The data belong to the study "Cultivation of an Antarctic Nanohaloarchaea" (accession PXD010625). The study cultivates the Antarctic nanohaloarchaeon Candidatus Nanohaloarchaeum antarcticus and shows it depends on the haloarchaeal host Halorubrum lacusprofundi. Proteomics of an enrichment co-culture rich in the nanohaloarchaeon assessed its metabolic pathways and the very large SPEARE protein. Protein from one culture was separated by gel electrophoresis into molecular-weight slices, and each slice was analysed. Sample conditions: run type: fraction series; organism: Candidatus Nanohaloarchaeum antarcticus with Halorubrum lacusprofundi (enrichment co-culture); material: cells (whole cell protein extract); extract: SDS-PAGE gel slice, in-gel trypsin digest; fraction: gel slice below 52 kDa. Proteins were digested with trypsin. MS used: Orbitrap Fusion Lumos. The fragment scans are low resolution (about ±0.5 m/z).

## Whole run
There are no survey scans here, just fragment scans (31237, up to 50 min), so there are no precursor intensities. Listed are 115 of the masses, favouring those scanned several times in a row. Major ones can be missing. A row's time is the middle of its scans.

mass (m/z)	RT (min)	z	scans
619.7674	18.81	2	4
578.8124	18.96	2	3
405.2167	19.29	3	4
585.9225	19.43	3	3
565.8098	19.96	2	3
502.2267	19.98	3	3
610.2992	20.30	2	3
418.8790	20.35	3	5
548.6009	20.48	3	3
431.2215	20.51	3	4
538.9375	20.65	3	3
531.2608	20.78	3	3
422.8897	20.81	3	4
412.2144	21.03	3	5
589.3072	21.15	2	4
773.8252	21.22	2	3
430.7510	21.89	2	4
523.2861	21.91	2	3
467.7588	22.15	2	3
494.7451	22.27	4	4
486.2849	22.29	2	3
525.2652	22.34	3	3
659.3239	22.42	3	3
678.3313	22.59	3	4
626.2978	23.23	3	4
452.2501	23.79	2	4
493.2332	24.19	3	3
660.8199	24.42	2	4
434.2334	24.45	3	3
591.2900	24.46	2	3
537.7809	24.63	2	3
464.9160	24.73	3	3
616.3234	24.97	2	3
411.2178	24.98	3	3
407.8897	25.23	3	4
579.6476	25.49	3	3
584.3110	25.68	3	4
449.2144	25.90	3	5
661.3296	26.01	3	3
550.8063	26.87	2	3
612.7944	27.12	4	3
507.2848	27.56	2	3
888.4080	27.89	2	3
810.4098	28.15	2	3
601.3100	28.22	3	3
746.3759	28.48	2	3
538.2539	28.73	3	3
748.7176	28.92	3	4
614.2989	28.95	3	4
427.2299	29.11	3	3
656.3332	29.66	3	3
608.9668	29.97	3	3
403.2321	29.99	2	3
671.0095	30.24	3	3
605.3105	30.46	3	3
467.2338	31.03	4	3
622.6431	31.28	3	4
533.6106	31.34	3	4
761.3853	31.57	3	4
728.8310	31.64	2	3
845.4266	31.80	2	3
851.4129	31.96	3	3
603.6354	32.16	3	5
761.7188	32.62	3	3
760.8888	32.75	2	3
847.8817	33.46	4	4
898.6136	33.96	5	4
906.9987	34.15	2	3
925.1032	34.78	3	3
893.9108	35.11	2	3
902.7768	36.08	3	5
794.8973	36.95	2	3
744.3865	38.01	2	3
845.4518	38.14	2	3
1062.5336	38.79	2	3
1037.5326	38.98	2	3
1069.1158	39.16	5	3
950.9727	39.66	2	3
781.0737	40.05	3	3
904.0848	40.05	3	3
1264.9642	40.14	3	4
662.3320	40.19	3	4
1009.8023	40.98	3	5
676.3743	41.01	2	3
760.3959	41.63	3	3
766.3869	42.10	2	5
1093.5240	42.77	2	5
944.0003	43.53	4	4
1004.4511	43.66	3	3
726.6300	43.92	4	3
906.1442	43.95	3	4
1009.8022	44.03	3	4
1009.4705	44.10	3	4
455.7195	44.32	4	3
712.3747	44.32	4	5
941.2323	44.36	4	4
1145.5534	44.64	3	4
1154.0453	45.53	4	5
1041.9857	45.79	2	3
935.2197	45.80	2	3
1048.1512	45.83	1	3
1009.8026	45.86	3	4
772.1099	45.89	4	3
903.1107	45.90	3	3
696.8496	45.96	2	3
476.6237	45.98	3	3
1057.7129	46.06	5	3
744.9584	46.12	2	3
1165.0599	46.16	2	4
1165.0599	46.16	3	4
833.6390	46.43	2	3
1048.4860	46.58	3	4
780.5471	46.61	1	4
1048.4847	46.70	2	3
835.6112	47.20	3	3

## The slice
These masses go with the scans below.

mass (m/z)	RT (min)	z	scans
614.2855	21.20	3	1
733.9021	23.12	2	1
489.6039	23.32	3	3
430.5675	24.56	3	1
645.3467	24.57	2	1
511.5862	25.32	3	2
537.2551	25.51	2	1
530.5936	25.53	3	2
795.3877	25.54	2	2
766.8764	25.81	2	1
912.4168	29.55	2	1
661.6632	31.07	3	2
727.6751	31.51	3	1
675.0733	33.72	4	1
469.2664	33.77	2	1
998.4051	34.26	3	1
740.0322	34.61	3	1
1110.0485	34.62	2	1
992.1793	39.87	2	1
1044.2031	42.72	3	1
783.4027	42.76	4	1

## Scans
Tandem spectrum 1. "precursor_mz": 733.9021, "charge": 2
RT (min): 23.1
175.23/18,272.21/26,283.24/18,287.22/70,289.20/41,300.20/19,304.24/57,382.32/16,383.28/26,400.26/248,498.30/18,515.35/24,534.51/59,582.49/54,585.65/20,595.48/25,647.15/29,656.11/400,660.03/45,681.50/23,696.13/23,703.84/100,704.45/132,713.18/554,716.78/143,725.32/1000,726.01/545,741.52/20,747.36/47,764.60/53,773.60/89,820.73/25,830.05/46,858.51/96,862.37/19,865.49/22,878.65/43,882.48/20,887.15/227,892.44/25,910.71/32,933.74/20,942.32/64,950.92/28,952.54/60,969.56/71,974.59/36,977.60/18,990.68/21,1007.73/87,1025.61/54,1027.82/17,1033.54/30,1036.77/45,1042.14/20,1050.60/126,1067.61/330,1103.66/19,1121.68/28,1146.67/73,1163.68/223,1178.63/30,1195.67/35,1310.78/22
Rank 1: FRPAIRPNDQPR [confident, 99%]
What each peak is: 175.23 = y1 | 272.21 = y2 | 287.22 = b2-NH3 | 304.24 = b2 | 400.26 = y3 | 515.35 = y4 | 582.49 = y10++ | 725.32 = prec-H2O++ | 741.52 = b6 | 865.49 = y7-NH3 | 952.54 = b8 | 977.60 = y8-H2O | 1050.60 = b9-NH3 | 1067.61 = b9 | 1146.67 = y10-NH3 | 1163.68 = y10 | 1178.63 = b10-NH3 | 1195.67 = b10

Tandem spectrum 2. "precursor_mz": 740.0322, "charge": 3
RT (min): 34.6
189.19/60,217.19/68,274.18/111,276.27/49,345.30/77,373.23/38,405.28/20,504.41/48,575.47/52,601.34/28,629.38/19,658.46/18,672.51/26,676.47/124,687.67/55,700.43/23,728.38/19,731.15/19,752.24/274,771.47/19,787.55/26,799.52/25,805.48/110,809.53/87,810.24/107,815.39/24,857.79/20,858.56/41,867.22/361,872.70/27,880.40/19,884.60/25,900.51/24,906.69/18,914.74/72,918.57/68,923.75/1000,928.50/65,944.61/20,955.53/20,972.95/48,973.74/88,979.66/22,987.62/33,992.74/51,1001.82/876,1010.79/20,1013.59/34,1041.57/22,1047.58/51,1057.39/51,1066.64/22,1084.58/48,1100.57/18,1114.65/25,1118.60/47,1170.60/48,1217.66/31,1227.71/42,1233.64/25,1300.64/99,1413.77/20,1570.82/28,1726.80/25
Rank 1: SEGVLDDERVAEIETAVETR [confident, 99%]
What each peak is: 189.19 = a2 | 217.19 = b2 | 274.18 = b3 | 276.27 = y2 | 345.30 = a4 | 373.23 = b4 | 405.28 = y3 | 504.41 = y4 | 575.47 = y5 | 601.34 = b6 | 676.47 = y6 | 687.67 = y12++ | 752.24 = y13++ | 787.55 = y7-H2O | 805.48 = y7 | 809.53 = y14++ | 867.22 = y15++ | 900.51 = y8-H2O | 914.74 = y16-H2O++ | 918.57 = y8 | 923.75 = y16++ | 972.95 = y17++ | 992.74 = y18-H2O++ | 1001.82 = y18++ | 1013.59 = b19-H2O++ | 1047.58 = y9 | 1100.57 = b10 | 1118.60 = y10 | 1217.66 = y11 | 1300.64 = b12 | 1413.77 = b13

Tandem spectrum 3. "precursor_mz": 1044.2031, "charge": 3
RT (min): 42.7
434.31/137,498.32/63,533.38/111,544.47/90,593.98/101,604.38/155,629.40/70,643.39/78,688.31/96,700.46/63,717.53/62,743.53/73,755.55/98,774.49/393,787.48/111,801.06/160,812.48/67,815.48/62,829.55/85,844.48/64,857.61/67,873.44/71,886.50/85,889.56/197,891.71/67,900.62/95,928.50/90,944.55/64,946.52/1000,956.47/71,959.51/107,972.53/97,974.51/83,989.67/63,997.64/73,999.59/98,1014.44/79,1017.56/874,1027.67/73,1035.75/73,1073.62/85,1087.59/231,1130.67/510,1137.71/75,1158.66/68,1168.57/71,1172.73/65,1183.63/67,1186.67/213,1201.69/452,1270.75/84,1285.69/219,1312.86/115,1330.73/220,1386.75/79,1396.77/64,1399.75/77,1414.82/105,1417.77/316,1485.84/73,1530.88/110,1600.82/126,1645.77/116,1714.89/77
Rank 1: ITGKPEEGFQVVEADLSEALAGDGLAVATSR [confident, 99%]
What each peak is: 434.31 = y4 | 533.38 = y5 | 544.47 = b10++ | 593.98 = b11++ | 604.38 = y6 | 643.39 = b12++ | 717.53 = y7 | 743.53 = b14++ | 755.55 = b7 | 774.49 = y8 | 801.06 = b15++ | 812.48 = b8 | 857.61 = b16++ | 889.56 = y9 | 928.50 = y10-H2O | 946.52 = y10 | 956.47 = b18-H2O++ | 959.51 = b9 | 999.59 = y11-H2O | 1017.56 = y11 | 1087.59 = b10 | 1130.67 = y12 | 1158.66 = a11 | 1168.57 = b11-H2O | 1183.63 = y13-H2O | 1186.67 = b11 | 1201.69 = y13 | 1285.69 = b12 | 1330.73 = y14 | 1386.75 = a13 | 1396.77 = b13-H2O | 1399.75 = y15-H2O | 1414.82 = b13 | 1417.77 = y15 | 1485.84 = b14 | 1530.88 = y16 | 1600.82 = b15 | 1645.77 = y17

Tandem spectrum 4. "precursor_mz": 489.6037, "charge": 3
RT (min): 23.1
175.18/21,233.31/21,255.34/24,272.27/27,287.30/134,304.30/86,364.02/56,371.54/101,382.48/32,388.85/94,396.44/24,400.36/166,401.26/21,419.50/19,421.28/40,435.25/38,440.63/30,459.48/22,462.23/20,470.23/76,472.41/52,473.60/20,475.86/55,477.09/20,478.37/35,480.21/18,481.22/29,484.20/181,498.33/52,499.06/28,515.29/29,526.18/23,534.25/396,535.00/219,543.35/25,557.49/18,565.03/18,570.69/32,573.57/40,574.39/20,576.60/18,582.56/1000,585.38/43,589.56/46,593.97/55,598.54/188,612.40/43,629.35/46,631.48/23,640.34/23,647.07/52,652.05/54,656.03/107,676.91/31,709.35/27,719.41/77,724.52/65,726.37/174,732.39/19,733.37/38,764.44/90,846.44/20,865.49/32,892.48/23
The same neutral mass as scan 1, at another charge and at about the same time. The peaks in common include scan 1's b2, y1, y2, y3, y4 and y10++.
Rank 1: FRPAIRPNDQPR [confident, 99%]
What each peak is: 175.18 = y1 | 272.27 = y2 | 287.30 = b2-NH3 | 304.30 = b2 | 371.54 = b6++ | 388.85 = y10+++ | 400.36 = y3 | 472.41 = b4 | 473.60 = b4 13C | 515.29 = y4 | 534.25 = b9++ or y9++ | 582.56 = y10++ | 585.38 = b5 | 598.54 = b10++ | 612.40 = y5-NH3 | 629.35 = y5 | 647.07 = b11++ | 726.37 = y6

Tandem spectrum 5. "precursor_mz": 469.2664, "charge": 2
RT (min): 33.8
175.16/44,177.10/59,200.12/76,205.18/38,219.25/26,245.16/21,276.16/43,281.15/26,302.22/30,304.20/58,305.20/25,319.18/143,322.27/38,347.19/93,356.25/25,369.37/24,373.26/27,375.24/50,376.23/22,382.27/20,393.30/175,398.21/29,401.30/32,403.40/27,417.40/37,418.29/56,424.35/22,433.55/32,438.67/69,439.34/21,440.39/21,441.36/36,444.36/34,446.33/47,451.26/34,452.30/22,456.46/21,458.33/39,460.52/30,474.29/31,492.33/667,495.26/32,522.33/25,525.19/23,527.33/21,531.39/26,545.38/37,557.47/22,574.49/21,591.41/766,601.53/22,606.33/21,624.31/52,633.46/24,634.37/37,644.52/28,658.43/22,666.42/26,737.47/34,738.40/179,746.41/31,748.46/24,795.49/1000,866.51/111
Rank 1: AAGFVVAFR [confident, 99%]
What each peak is: 175.16 = y1 | 200.12 = b3 | 304.20 = y2-H2O | 319.18 = a4 | 322.27 = y2 | 347.19 = b4 | 375.24 = y3-H2O | 393.30 = y3 | 418.29 = a5 | 446.33 = b5 | 492.33 = y4 | 527.33 = b6-H2O | 545.38 = b6 | 591.41 = y5 | 738.40 = y6 | 795.49 = y7 | 866.51 = y8

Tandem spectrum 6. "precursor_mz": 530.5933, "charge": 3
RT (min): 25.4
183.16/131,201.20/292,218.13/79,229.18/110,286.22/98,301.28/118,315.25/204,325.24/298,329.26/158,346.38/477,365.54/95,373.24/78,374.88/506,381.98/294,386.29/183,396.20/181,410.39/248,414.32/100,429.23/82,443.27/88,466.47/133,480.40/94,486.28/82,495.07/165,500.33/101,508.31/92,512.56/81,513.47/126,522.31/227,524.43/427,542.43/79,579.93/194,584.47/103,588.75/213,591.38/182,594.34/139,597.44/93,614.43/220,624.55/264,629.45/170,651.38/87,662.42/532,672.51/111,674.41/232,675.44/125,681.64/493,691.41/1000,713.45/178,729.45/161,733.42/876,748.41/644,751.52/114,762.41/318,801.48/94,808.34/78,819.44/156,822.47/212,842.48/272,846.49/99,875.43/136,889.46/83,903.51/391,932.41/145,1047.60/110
Rank 1: EVNAEDLAPGAH(cam)PGR [leaning, 65%]
What each peak is: 201.20 = a2 | 229.18 = b2 | 315.25 = a3 | 325.24 = b3-H2O | 329.26 = y3 | 374.88 = y7++ | 386.29 = b7++ or a4 | 396.20 = b4-H2O | 410.39 = y8++ | 414.32 = b4 | 524.43 = y10++ | 588.75 = y11++ | 594.34 = y5 | 624.55 = y12++ | 651.38 = y6 | 681.64 = y13++ | 748.41 = y7 | 819.44 = y8 | 842.48 = b8 | 932.41 = y9 | 1047.60 = y10

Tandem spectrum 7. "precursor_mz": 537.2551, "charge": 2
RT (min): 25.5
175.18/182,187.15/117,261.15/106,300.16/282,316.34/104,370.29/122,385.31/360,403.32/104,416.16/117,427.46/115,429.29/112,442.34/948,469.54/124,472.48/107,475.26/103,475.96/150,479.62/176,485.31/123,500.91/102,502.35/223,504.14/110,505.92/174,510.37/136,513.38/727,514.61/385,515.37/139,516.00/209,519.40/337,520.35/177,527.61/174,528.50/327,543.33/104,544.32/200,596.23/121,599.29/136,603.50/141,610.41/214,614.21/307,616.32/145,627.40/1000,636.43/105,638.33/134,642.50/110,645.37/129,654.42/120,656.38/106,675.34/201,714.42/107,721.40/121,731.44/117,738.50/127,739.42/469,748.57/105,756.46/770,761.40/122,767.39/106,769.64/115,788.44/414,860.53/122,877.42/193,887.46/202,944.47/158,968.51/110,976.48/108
Rank 1: EGMENAGPLR [confident, 99%]
What each peak is: 175.18 = y1 | 187.15 = b2 | 300.16 = b3-H2O | 385.31 = y3 | 429.29 = b4-H2O | 442.34 = y4 | 513.38 = y5 | 528.50 = prec-H2O++ | 543.33 = b5-H2O | 610.41 = y6-NH3 | 614.21 = b6-H2O | 627.40 = y6 | 739.42 = y7-NH3 | 756.46 = y7 | 887.46 = y8 | 944.47 = y9

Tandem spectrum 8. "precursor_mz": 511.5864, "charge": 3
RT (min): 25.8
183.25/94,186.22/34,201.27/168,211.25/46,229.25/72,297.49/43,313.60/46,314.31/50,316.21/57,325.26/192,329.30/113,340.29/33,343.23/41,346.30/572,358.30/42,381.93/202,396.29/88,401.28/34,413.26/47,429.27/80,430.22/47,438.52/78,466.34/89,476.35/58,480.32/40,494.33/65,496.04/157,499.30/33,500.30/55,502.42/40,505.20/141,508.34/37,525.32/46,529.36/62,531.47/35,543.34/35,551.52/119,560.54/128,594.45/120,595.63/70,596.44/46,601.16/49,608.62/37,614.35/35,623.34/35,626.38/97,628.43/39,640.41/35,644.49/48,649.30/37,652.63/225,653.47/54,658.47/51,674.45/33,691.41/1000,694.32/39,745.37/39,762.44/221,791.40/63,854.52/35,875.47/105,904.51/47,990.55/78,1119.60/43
Rank 1: EVNAEDLAPGAHPGR [confident, 99%]
What each peak is: 201.27 = a2 | 211.25 = b2-H2O | 229.25 = b2 | 325.26 = b3-H2O | 329.30 = y3 | 343.23 = b3 | 346.30 = y7++ | 381.93 = y8++ | 396.29 = b4-H2O | 438.52 = y9++ | 466.34 = y4 | 496.04 = y10++ | 543.34 = b5 | 551.52 = y11-H2O++ | 560.54 = y11++ | 594.45 = y6 | 640.41 = b6-H2O | 658.47 = b6 | 691.41 = y7 | 762.44 = y8 | 875.47 = y9 | 990.55 = y10 | 1119.60 = y11

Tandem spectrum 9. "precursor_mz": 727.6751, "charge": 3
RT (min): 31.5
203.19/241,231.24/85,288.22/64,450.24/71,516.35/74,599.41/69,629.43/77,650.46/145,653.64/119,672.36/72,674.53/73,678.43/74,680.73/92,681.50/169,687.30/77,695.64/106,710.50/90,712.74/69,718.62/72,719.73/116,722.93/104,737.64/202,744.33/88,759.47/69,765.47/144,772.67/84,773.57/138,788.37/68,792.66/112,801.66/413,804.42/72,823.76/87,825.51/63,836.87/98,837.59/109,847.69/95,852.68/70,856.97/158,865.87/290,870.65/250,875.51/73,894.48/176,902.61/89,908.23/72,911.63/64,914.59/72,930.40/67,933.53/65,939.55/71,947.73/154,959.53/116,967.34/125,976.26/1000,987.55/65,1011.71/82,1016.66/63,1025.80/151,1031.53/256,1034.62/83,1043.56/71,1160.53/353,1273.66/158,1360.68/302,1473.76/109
Rank 1: MVGYEGALSIEHEDSLTSSR [confident, 99%]
What each peak is: 203.19 = a2 | 231.24 = b2 | 288.22 = b3 | 450.24 = y4 | 516.35 = y9++ | 650.46 = y6 | 680.73 = y12++ | 737.64 = y13++ | 765.47 = y7 | 792.66 = y15-H2O++ | 801.66 = y15++ | 804.42 = b8-NH3 | 856.97 = y16-H2O++ | 865.87 = y16++ | 894.48 = y8 | 947.73 = y17++ | 976.26 = y18++ | 1016.66 = y19-H2O++ | 1025.80 = y19++ | 1031.53 = y9 | 1160.53 = y10 | 1273.66 = y11 | 1360.68 = y12 | 1473.76 = y13

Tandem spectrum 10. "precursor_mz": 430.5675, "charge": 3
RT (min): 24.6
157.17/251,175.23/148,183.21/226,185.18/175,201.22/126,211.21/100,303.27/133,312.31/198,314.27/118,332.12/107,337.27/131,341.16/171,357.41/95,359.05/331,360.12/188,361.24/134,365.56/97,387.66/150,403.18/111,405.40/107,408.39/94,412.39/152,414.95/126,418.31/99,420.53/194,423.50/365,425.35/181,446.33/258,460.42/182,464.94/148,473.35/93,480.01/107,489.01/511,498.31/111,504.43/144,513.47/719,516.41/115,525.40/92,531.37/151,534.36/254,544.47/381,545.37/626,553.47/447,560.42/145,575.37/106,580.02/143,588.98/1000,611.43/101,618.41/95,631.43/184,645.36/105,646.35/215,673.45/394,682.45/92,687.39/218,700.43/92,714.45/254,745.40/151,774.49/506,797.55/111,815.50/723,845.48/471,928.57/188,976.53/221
Rank 1: IAEMATKVEAAR [confident, 99%]
What each peak is: 157.17 = a2 or y1-H2O | 175.23 = y1 | 185.18 = b2 | 314.27 = b3 | 337.27 = y6++ | 423.50 = y8++ | 446.33 = y4 | 489.01 = y9++ | 498.31 = b5-H2O | 516.41 = b5 | 544.47 = y10-H2O++ | 545.37 = y5 | 553.47 = y10++ | 588.98 = y11++ | 673.45 = y6 | 745.40 = b7 | 774.49 = y7 | 845.48 = y8 | 976.53 = y9

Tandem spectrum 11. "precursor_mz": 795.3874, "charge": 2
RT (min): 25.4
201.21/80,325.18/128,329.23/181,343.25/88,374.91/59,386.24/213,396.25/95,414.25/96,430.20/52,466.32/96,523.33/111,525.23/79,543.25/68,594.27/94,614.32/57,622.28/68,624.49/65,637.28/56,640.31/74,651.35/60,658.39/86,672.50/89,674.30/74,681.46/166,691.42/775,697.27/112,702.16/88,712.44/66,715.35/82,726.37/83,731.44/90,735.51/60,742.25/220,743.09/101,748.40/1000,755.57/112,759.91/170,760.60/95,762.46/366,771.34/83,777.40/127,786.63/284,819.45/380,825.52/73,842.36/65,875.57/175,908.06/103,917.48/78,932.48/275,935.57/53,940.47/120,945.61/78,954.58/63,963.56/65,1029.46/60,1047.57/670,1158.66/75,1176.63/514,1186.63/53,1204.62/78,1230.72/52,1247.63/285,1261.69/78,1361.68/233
Relative to scan 8, this peptide measures about 57.02 Da heavier. The peaks in common include scan 8's b3, b5, b6 and y3. Shifted by that mass, divided by the ion's charge: that scan's y4 to 523.33, y6 to 651.35, y7 to 748.40, y7++ to 374.91, y8 to 819.45.
Rank 1: EVNAEDLAPGAH(cam)PGR [leaning, 70%]
What each peak is: 201.21 = a2 | 325.18 = b3-H2O | 329.23 = y3 | 343.25 = b3 | 374.91 = y7++ | 386.24 = a4 | 396.25 = b4-H2O | 414.25 = b4 | 523.33 = y4 | 525.23 = b5-H2O | 543.25 = b5 | 594.27 = y5 | 624.49 = y12++ | 640.31 = b6-H2O | 651.35 = y6 | 658.39 = b6 | 672.50 = y13-H2O++ | 681.46 = y13++ | 748.40 = y7 | 771.34 = b7 | 786.63 = prec-H2O++ | 819.45 = y8 | 825.52 = b8-NH3 | 842.36 = b8 | 932.48 = y9 | 1029.46 = y10-H2O | 1047.57 = y10 | 1158.66 = y11-H2O | 1176.63 = y11 | 1230.72 = y12-NH3 | 1247.63 = y12 | 1261.69 = b12 | 1361.68 = y13

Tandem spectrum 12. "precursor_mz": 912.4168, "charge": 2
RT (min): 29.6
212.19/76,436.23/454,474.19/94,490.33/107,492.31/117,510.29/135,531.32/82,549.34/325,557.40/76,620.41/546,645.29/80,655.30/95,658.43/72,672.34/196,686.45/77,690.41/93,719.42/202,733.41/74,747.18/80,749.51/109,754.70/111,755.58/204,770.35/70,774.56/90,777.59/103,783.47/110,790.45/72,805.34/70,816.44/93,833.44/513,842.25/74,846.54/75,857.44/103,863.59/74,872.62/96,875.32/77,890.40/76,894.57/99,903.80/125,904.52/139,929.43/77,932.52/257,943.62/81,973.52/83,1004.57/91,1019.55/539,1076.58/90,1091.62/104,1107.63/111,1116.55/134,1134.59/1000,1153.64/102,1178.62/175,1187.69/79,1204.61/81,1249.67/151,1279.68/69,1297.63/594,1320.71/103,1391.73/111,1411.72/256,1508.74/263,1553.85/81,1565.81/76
Rank 1: GGGGSPNYDSVNVALC(cam)EK [confident, 99%]
What each peak is: 212.19 = b4-NH3 | 436.23 = y3 | 510.29 = b7-NH3 or y9++ | 531.32 = y4-H2O | 549.34 = y4 | 620.41 = y5 | 672.34 = b8-H2O | 690.41 = b8 | 719.42 = y6 | 805.34 = b9 | 816.44 = y7-NH3 | 833.44 = y7 | 846.54 = y16-H2O++ | 875.32 = b10-NH3 | 932.52 = y8 | 973.52 = b11-H2O | 1019.55 = y9 | 1116.55 = y10-H2O | 1134.59 = y10 | 1187.69 = b13-NH3 | 1204.61 = b13 | 1279.68 = y11-H2O | 1297.63 = y11 | 1411.72 = y12 | 1508.74 = y13

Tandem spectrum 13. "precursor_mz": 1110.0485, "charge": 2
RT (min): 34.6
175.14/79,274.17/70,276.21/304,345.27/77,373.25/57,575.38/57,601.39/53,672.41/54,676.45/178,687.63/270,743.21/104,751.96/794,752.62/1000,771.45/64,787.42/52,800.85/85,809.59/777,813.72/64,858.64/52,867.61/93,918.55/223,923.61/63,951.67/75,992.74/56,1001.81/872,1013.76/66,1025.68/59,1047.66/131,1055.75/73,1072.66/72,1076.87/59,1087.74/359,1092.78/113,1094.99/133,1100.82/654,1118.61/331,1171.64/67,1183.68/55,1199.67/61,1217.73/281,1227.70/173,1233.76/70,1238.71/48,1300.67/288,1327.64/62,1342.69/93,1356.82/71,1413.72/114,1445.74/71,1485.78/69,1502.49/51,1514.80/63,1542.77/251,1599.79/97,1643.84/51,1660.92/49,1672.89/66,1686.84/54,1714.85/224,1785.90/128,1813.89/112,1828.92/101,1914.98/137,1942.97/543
Rank 1: SEGVLDDERVAEIETAVETR as its M+1 isotope [confident, 99%]
What each peak is: 175.14 = y1 | 274.17 = b3 | 276.21 = y2 | 345.27 = a4 | 373.25 = b4 | 575.38 = y5 | 601.39 = b6 | 676.45 = y6 | 687.63 = y12++ | 743.21 = y13-H2O++ | 751.96 = y13++ | 787.42 = y7-H2O | 809.59 = y14++ | 918.55 = y8 | 923.61 = y16++ | 992.74 = y18-H2O++ | 1001.81 = y18++ | 1047.66 = y9 | 1072.66 = a10 | 1100.82 = prec-H2O++ | 1118.61 = y10 | 1171.64 = b11 | 1199.67 = y11-H2O | 1217.73 = y11 | 1300.67 = b12 | 1356.82 = y12-NH3 | 1413.72 = b13 | 1485.78 = y13-NH3 | 1514.80 = a14 | 1542.77 = b14 | 1599.79 = y14-H2O | 1643.84 = b15 | 1686.84 = a16 | 1714.85 = b16 | 1785.90 = a17 | 1813.89 = b17 | 1828.92 = y16-NH3 | 1914.98 = a18 | 1942.97 = b18

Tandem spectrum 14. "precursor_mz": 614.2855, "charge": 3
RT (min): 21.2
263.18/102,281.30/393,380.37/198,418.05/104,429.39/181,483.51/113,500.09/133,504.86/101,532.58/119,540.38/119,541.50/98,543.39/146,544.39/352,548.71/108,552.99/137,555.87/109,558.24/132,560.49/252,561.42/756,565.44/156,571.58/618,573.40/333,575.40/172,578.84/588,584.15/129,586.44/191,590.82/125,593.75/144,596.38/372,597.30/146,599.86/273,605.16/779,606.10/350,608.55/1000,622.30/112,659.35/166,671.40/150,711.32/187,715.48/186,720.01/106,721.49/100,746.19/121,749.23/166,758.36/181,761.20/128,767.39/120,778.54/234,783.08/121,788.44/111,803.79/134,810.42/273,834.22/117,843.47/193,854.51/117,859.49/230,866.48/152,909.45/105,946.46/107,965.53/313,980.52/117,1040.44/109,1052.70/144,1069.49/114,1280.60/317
Rank 1: ERDVTNYSAEDERTR [fairly confident, 85%]
What each peak is: 281.30 = y4++ | 483.51 = b8++ | 543.39 = y4-H2O | 544.39 = y4-NH3 | 561.42 = y4 | 571.58 = y14+++ | 608.55 = prec-H2O+++ | 659.35 = y5-NH3 | 671.40 = y11++ | 715.48 = b6 | 778.54 = y13++ | 788.44 = y6-NH3 | 834.22 = b14++ | 965.53 = b8 | 1280.60 = b11

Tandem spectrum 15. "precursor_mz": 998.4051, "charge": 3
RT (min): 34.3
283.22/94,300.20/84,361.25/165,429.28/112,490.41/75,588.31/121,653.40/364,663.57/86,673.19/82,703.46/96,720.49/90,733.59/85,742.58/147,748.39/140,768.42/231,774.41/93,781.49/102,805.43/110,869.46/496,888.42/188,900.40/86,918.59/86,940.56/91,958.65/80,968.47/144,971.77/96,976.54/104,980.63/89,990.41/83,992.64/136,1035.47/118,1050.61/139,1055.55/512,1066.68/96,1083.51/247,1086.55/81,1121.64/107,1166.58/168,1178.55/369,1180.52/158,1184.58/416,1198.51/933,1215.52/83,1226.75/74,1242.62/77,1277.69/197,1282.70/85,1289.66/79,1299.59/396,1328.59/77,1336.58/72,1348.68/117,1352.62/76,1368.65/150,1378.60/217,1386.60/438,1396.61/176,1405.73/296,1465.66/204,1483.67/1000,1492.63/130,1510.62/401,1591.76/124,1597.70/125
Rank 1: YFNADHGYDDPTNPSDEWTDYEWR [confident, 99%]
What each peak is: 283.22 = a2 | 361.25 = y2 | 490.41 = y3 | 653.40 = y4 | 742.58 = y11++ | 748.39 = b6 | 768.42 = y5 | 805.43 = b7 | 869.46 = y6 | 968.47 = b8 | 992.64 = prec-H2O+++ | 1055.55 = y7 | 1083.51 = b9 | 1166.58 = y8-H2O | 1180.52 = b10-H2O | 1184.58 = y8 | 1198.51 = b10 | 1299.59 = y9 | 1368.65 = y10-H2O | 1378.60 = b12-H2O | 1386.60 = y10 | 1396.61 = b12 | 1465.66 = y11-H2O | 1483.67 = y11 | 1492.63 = b13-H2O | 1510.62 = b13 | 1597.70 = y12

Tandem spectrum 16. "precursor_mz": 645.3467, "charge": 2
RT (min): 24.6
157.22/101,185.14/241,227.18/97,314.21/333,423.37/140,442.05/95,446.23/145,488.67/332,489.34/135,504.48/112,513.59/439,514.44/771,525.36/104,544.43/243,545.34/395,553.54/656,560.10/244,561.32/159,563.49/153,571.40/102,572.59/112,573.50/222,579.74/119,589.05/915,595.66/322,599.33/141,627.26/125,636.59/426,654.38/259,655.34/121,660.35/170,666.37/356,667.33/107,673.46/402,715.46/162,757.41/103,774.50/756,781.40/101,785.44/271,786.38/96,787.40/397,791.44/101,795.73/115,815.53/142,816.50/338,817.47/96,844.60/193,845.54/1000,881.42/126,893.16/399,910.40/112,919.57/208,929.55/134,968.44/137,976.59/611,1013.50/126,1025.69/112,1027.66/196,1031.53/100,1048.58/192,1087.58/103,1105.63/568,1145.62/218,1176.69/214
The same neutral mass as scan 10, at another charge and at about the same time. Recurring here: scan 10's y5, y6, y7, y8, y9, y9++, y10++ and y11++.
Rank 1: IAEMATKVEAAR [confident, 99%]
What each peak is: 157.22 = a2 | 185.14 = b2 | 314.21 = b3 | 446.23 = y4 | 488.67 = y9++ | 545.34 = y5 | 553.54 = y10++ | 589.05 = y11++ | 599.33 = b6-H2O | 636.59 = prec-H2O++ | 673.46 = y6 | 774.50 = y7 | 844.60 = b8 | 845.54 = y8 | 976.59 = y9 | 1027.66 = b10-NH3 | 1087.58 = y10-H2O or a11 | 1105.63 = y10 | 1176.69 = y11

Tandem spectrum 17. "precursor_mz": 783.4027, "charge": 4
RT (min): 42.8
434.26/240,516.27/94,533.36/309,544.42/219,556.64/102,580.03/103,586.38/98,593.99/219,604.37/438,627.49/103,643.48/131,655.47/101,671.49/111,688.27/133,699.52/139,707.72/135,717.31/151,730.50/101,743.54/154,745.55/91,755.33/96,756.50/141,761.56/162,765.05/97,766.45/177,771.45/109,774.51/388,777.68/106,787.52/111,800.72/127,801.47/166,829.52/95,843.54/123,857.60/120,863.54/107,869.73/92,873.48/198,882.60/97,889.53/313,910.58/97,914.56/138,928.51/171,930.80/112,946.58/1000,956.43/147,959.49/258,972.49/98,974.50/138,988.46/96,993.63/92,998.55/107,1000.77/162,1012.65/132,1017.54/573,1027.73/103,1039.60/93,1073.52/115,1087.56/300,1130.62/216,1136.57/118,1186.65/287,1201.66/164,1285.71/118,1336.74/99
The same neutral mass as scan 3, in a different charge state and at about the same time. Shared peaks include that scan's y6, y7, y8, y9, y10, y11, y12 and y13.
Rank 1: ITGKPEEGFQVVEADLSEALAGDGLAVATSR [confident, 99%]
What each peak is: 434.26 = y4 | 516.27 = y5-NH3 | 533.36 = y5 | 544.42 = b10++ | 586.38 = y6-H2O | 593.99 = b11++ | 604.37 = y6 | 643.48 = b12++ | 717.31 = y7 | 743.54 = b14++ | 755.33 = b7 | 756.50 = y8-H2O | 774.51 = y8 | 857.60 = b16++ | 889.53 = y9 | 928.51 = y10-H2O | 946.58 = y10 | 959.49 = b9 | 1017.54 = y11 | 1087.56 = b10 | 1130.62 = y12 | 1186.65 = b11 | 1201.66 = y13 | 1285.71 = b12

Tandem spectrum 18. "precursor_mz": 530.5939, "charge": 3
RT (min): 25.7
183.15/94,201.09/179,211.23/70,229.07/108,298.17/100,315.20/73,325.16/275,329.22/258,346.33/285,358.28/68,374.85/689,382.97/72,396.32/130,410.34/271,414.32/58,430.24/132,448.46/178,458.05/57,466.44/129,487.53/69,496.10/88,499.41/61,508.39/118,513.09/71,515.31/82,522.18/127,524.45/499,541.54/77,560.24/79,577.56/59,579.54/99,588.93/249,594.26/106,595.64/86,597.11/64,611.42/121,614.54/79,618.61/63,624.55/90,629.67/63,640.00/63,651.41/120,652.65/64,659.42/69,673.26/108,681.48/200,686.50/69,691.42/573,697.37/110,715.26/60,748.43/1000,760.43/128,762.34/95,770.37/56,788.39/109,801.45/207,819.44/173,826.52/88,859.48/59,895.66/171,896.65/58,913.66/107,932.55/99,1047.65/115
Rank 1: unassigned

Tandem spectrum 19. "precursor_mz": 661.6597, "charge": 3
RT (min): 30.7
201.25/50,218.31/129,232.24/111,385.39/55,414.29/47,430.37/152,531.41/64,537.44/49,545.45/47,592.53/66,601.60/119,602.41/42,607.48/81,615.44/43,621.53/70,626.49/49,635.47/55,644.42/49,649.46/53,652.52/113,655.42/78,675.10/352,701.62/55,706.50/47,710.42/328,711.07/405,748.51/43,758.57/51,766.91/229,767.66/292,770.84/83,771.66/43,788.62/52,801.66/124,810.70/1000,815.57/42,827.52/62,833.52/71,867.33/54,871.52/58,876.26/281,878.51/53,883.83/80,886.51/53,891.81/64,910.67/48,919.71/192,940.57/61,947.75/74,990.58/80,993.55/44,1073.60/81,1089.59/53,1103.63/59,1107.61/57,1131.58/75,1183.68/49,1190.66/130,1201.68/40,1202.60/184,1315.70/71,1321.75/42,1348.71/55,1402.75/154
Rank 1: SGSMSLAFQSDRLATPDAK as its M+1 isotope [confident, 99%]
What each peak is: 201.25 = y2-NH3 | 218.31 = y2 | 232.24 = b3 | 430.37 = y4 | 531.41 = y5 | 537.44 = y10++ | 545.45 = b6-H2O | 601.60 = y11++ | 675.10 = y12++ | 710.42 = y13++ | 766.91 = y14++ | 801.66 = y15-H2O++ | 810.70 = y15++ | 871.52 = y8 | 876.26 = y16++ | 919.71 = y17++ | 1073.60 = y10 | 1183.68 = y11-H2O | 1201.68 = y11 | 1348.71 = y12 | 1402.75 = y13-NH3

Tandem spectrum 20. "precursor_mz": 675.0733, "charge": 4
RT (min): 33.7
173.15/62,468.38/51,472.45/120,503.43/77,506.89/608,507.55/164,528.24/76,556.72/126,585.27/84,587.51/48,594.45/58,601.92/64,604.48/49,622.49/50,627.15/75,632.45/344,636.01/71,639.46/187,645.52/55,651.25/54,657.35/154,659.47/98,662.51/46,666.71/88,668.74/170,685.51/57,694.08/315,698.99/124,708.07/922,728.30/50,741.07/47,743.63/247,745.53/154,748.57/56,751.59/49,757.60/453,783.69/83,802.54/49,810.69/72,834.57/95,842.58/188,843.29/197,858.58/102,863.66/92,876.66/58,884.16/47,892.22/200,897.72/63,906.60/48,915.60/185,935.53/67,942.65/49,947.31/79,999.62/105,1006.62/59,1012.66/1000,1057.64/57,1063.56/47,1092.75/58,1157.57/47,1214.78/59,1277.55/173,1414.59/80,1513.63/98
Rank 1: TAPDEADGEERYDHVPGLLEQLSR [confident, 99%]
What each peak is: 173.15 = b2 | 503.43 = y4 | 506.89 = y9++ | 585.27 = b6 | 632.45 = y5 | 666.71 = y17+++ | 745.53 = y6 | 834.57 = b15-H2O++ | 843.29 = b15++ | 858.58 = y7 | 892.22 = b16++ | 906.60 = y15++ | 915.60 = y8 | 999.62 = y17++ | 1012.66 = y9 | 1092.75 = y19++ | 1214.78 = y21++

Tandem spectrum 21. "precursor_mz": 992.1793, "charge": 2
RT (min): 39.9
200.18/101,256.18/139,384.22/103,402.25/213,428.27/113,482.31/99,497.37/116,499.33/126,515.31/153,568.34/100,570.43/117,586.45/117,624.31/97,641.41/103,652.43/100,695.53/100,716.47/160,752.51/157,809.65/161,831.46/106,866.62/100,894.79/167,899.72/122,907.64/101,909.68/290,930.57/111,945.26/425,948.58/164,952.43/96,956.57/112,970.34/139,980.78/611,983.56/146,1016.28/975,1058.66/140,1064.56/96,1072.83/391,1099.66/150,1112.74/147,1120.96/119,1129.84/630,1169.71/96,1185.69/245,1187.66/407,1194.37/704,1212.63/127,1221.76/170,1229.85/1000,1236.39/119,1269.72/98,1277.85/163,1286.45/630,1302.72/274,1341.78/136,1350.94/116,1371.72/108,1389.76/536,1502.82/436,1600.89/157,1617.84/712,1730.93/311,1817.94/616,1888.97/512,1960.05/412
Rank 1: unknown

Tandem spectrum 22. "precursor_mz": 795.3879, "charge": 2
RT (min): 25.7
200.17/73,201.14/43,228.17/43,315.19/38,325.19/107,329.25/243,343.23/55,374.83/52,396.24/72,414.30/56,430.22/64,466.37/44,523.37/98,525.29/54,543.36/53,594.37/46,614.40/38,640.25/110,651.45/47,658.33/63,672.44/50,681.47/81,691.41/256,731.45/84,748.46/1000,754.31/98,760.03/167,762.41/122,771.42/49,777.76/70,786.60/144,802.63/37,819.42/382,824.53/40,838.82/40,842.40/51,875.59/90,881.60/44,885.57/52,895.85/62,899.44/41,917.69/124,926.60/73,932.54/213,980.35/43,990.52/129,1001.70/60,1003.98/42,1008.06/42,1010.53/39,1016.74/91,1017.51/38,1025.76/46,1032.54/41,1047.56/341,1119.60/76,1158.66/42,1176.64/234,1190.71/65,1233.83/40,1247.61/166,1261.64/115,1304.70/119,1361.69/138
Relative to scan 8, the neutral mass is about 57.02 Da heavier. Shared peaks include scan 8's b3, b5, b6 and y3. Shifted by that mass, divided by the ion's charge: scan 8's y4 to 523.37, y6 to 651.45, y7 to 748.46, y7++ to 374.83, y8 to 819.42.
Rank 1: EVNAEDLAPGAH(cam)PGR [fairly confident, 90%]
What each peak is: 315.19 = a3 | 325.19 = b3-H2O | 329.25 = y3 | 343.23 = b3 | 374.83 = y7++ | 396.24 = b4-H2O | 414.30 = b4 | 523.37 = y4 | 525.29 = b5-H2O | 543.36 = b5 | 594.37 = y5 | 640.25 = b6-H2O | 651.45 = y6 | 658.33 = b6 | 681.47 = y13++ | 748.46 = y7 | 754.31 = b7-NH3 | 771.42 = b7 | 786.60 = prec-H2O++ | 819.42 = y8 | 824.53 = b8-H2O | 842.40 = b8 | 932.54 = y9 | 1047.56 = y10 | 1158.66 = y11-H2O | 1176.64 = y11 | 1247.61 = y12 | 1261.64 = b12 | 1361.69 = y13

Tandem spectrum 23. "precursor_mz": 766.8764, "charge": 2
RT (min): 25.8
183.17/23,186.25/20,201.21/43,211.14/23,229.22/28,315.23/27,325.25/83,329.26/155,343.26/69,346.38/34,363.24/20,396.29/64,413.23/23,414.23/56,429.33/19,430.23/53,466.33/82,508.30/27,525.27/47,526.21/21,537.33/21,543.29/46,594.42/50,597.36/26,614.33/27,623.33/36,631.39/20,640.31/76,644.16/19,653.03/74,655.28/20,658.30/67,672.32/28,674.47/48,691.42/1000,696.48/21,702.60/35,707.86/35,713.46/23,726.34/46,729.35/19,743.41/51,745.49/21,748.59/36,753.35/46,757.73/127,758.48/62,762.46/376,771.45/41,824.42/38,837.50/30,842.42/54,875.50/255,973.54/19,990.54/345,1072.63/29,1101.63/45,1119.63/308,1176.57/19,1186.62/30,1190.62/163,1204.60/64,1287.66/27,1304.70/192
The same neutral mass as scan 8, in a different charge state and at about the same time. Recurring here: that scan's y4, y6, y7, y7++, y8, y9, y10 and y11.
Rank 1: EVNAEDLAPGAHPGR [confident, 99%]
What each peak is: 201.21 = a2 | 211.14 = b2-H2O | 229.22 = b2 | 315.23 = a3 | 325.25 = b3-H2O | 329.26 = y3 | 343.26 = b3 | 346.38 = y7++ | 396.29 = b4-H2O | 414.23 = b4 | 466.33 = y4 | 525.27 = b5-H2O | 537.33 = y5 | 543.29 = b5 | 594.42 = y6 | 640.31 = b6-H2O | 653.03 = y13++ | 658.30 = b6 | 674.47 = y7-NH3 | 691.42 = y7 | 702.60 = y14++ | 743.41 = a7 | 745.49 = y8-NH3 | 753.35 = b7-H2O | 757.73 = prec-H2O++ | 762.46 = y8 | 771.45 = b7 | 824.42 = b8-H2O | 842.42 = b8 | 875.50 = y9 | 973.54 = y10-NH3 | 990.54 = y10 | 1101.63 = y11-H2O | 1119.63 = y11 | 1176.57 = a12 | 1186.62 = b12-H2O | 1190.62 = y12 | 1204.60 = b12 | 1287.66 = y13-NH3 | 1304.70 = y13

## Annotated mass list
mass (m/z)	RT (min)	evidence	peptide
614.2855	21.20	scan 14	ERDVTNYSAEDERTR
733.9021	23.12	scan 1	FRPAIRPNDQPR
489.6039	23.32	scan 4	FRPAIRPNDQPR
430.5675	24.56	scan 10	IAEMATKVEAAR
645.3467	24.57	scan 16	IAEMATKVEAAR
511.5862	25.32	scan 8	EVNAEDLAPGAHPGR
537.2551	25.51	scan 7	EGMENAGPLR
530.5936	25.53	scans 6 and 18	EVNAEDLAPGAH(cam)PGR (uncertain)
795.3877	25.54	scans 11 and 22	EVNAEDLAPGAH(cam)PGR
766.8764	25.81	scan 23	EVNAEDLAPGAHPGR
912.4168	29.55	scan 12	GGGGSPNYDSVNVALC(cam)EK
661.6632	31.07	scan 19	SGSMSLAFQSDRLATPDAK as its M+1 isotope
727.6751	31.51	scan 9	MVGYEGALSIEHEDSLTSSR
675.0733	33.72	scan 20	TAPDEADGEERYDHVPGLLEQLSR
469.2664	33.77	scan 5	AAGFVVAFR
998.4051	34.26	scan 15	YFNADHGYDDPTNPSDEWTDYEWR
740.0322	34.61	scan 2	SEGVLDDERVAEIETAVETR
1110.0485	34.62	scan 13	SEGVLDDERVAEIETAVETR as its M+1 isotope
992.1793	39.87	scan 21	unassigned
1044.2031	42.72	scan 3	ITGKPEEGFQVVEADLSEALAGDGLAVATSR
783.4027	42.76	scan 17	ITGKPEEGFQVVEADLSEALAGDGLAVATSR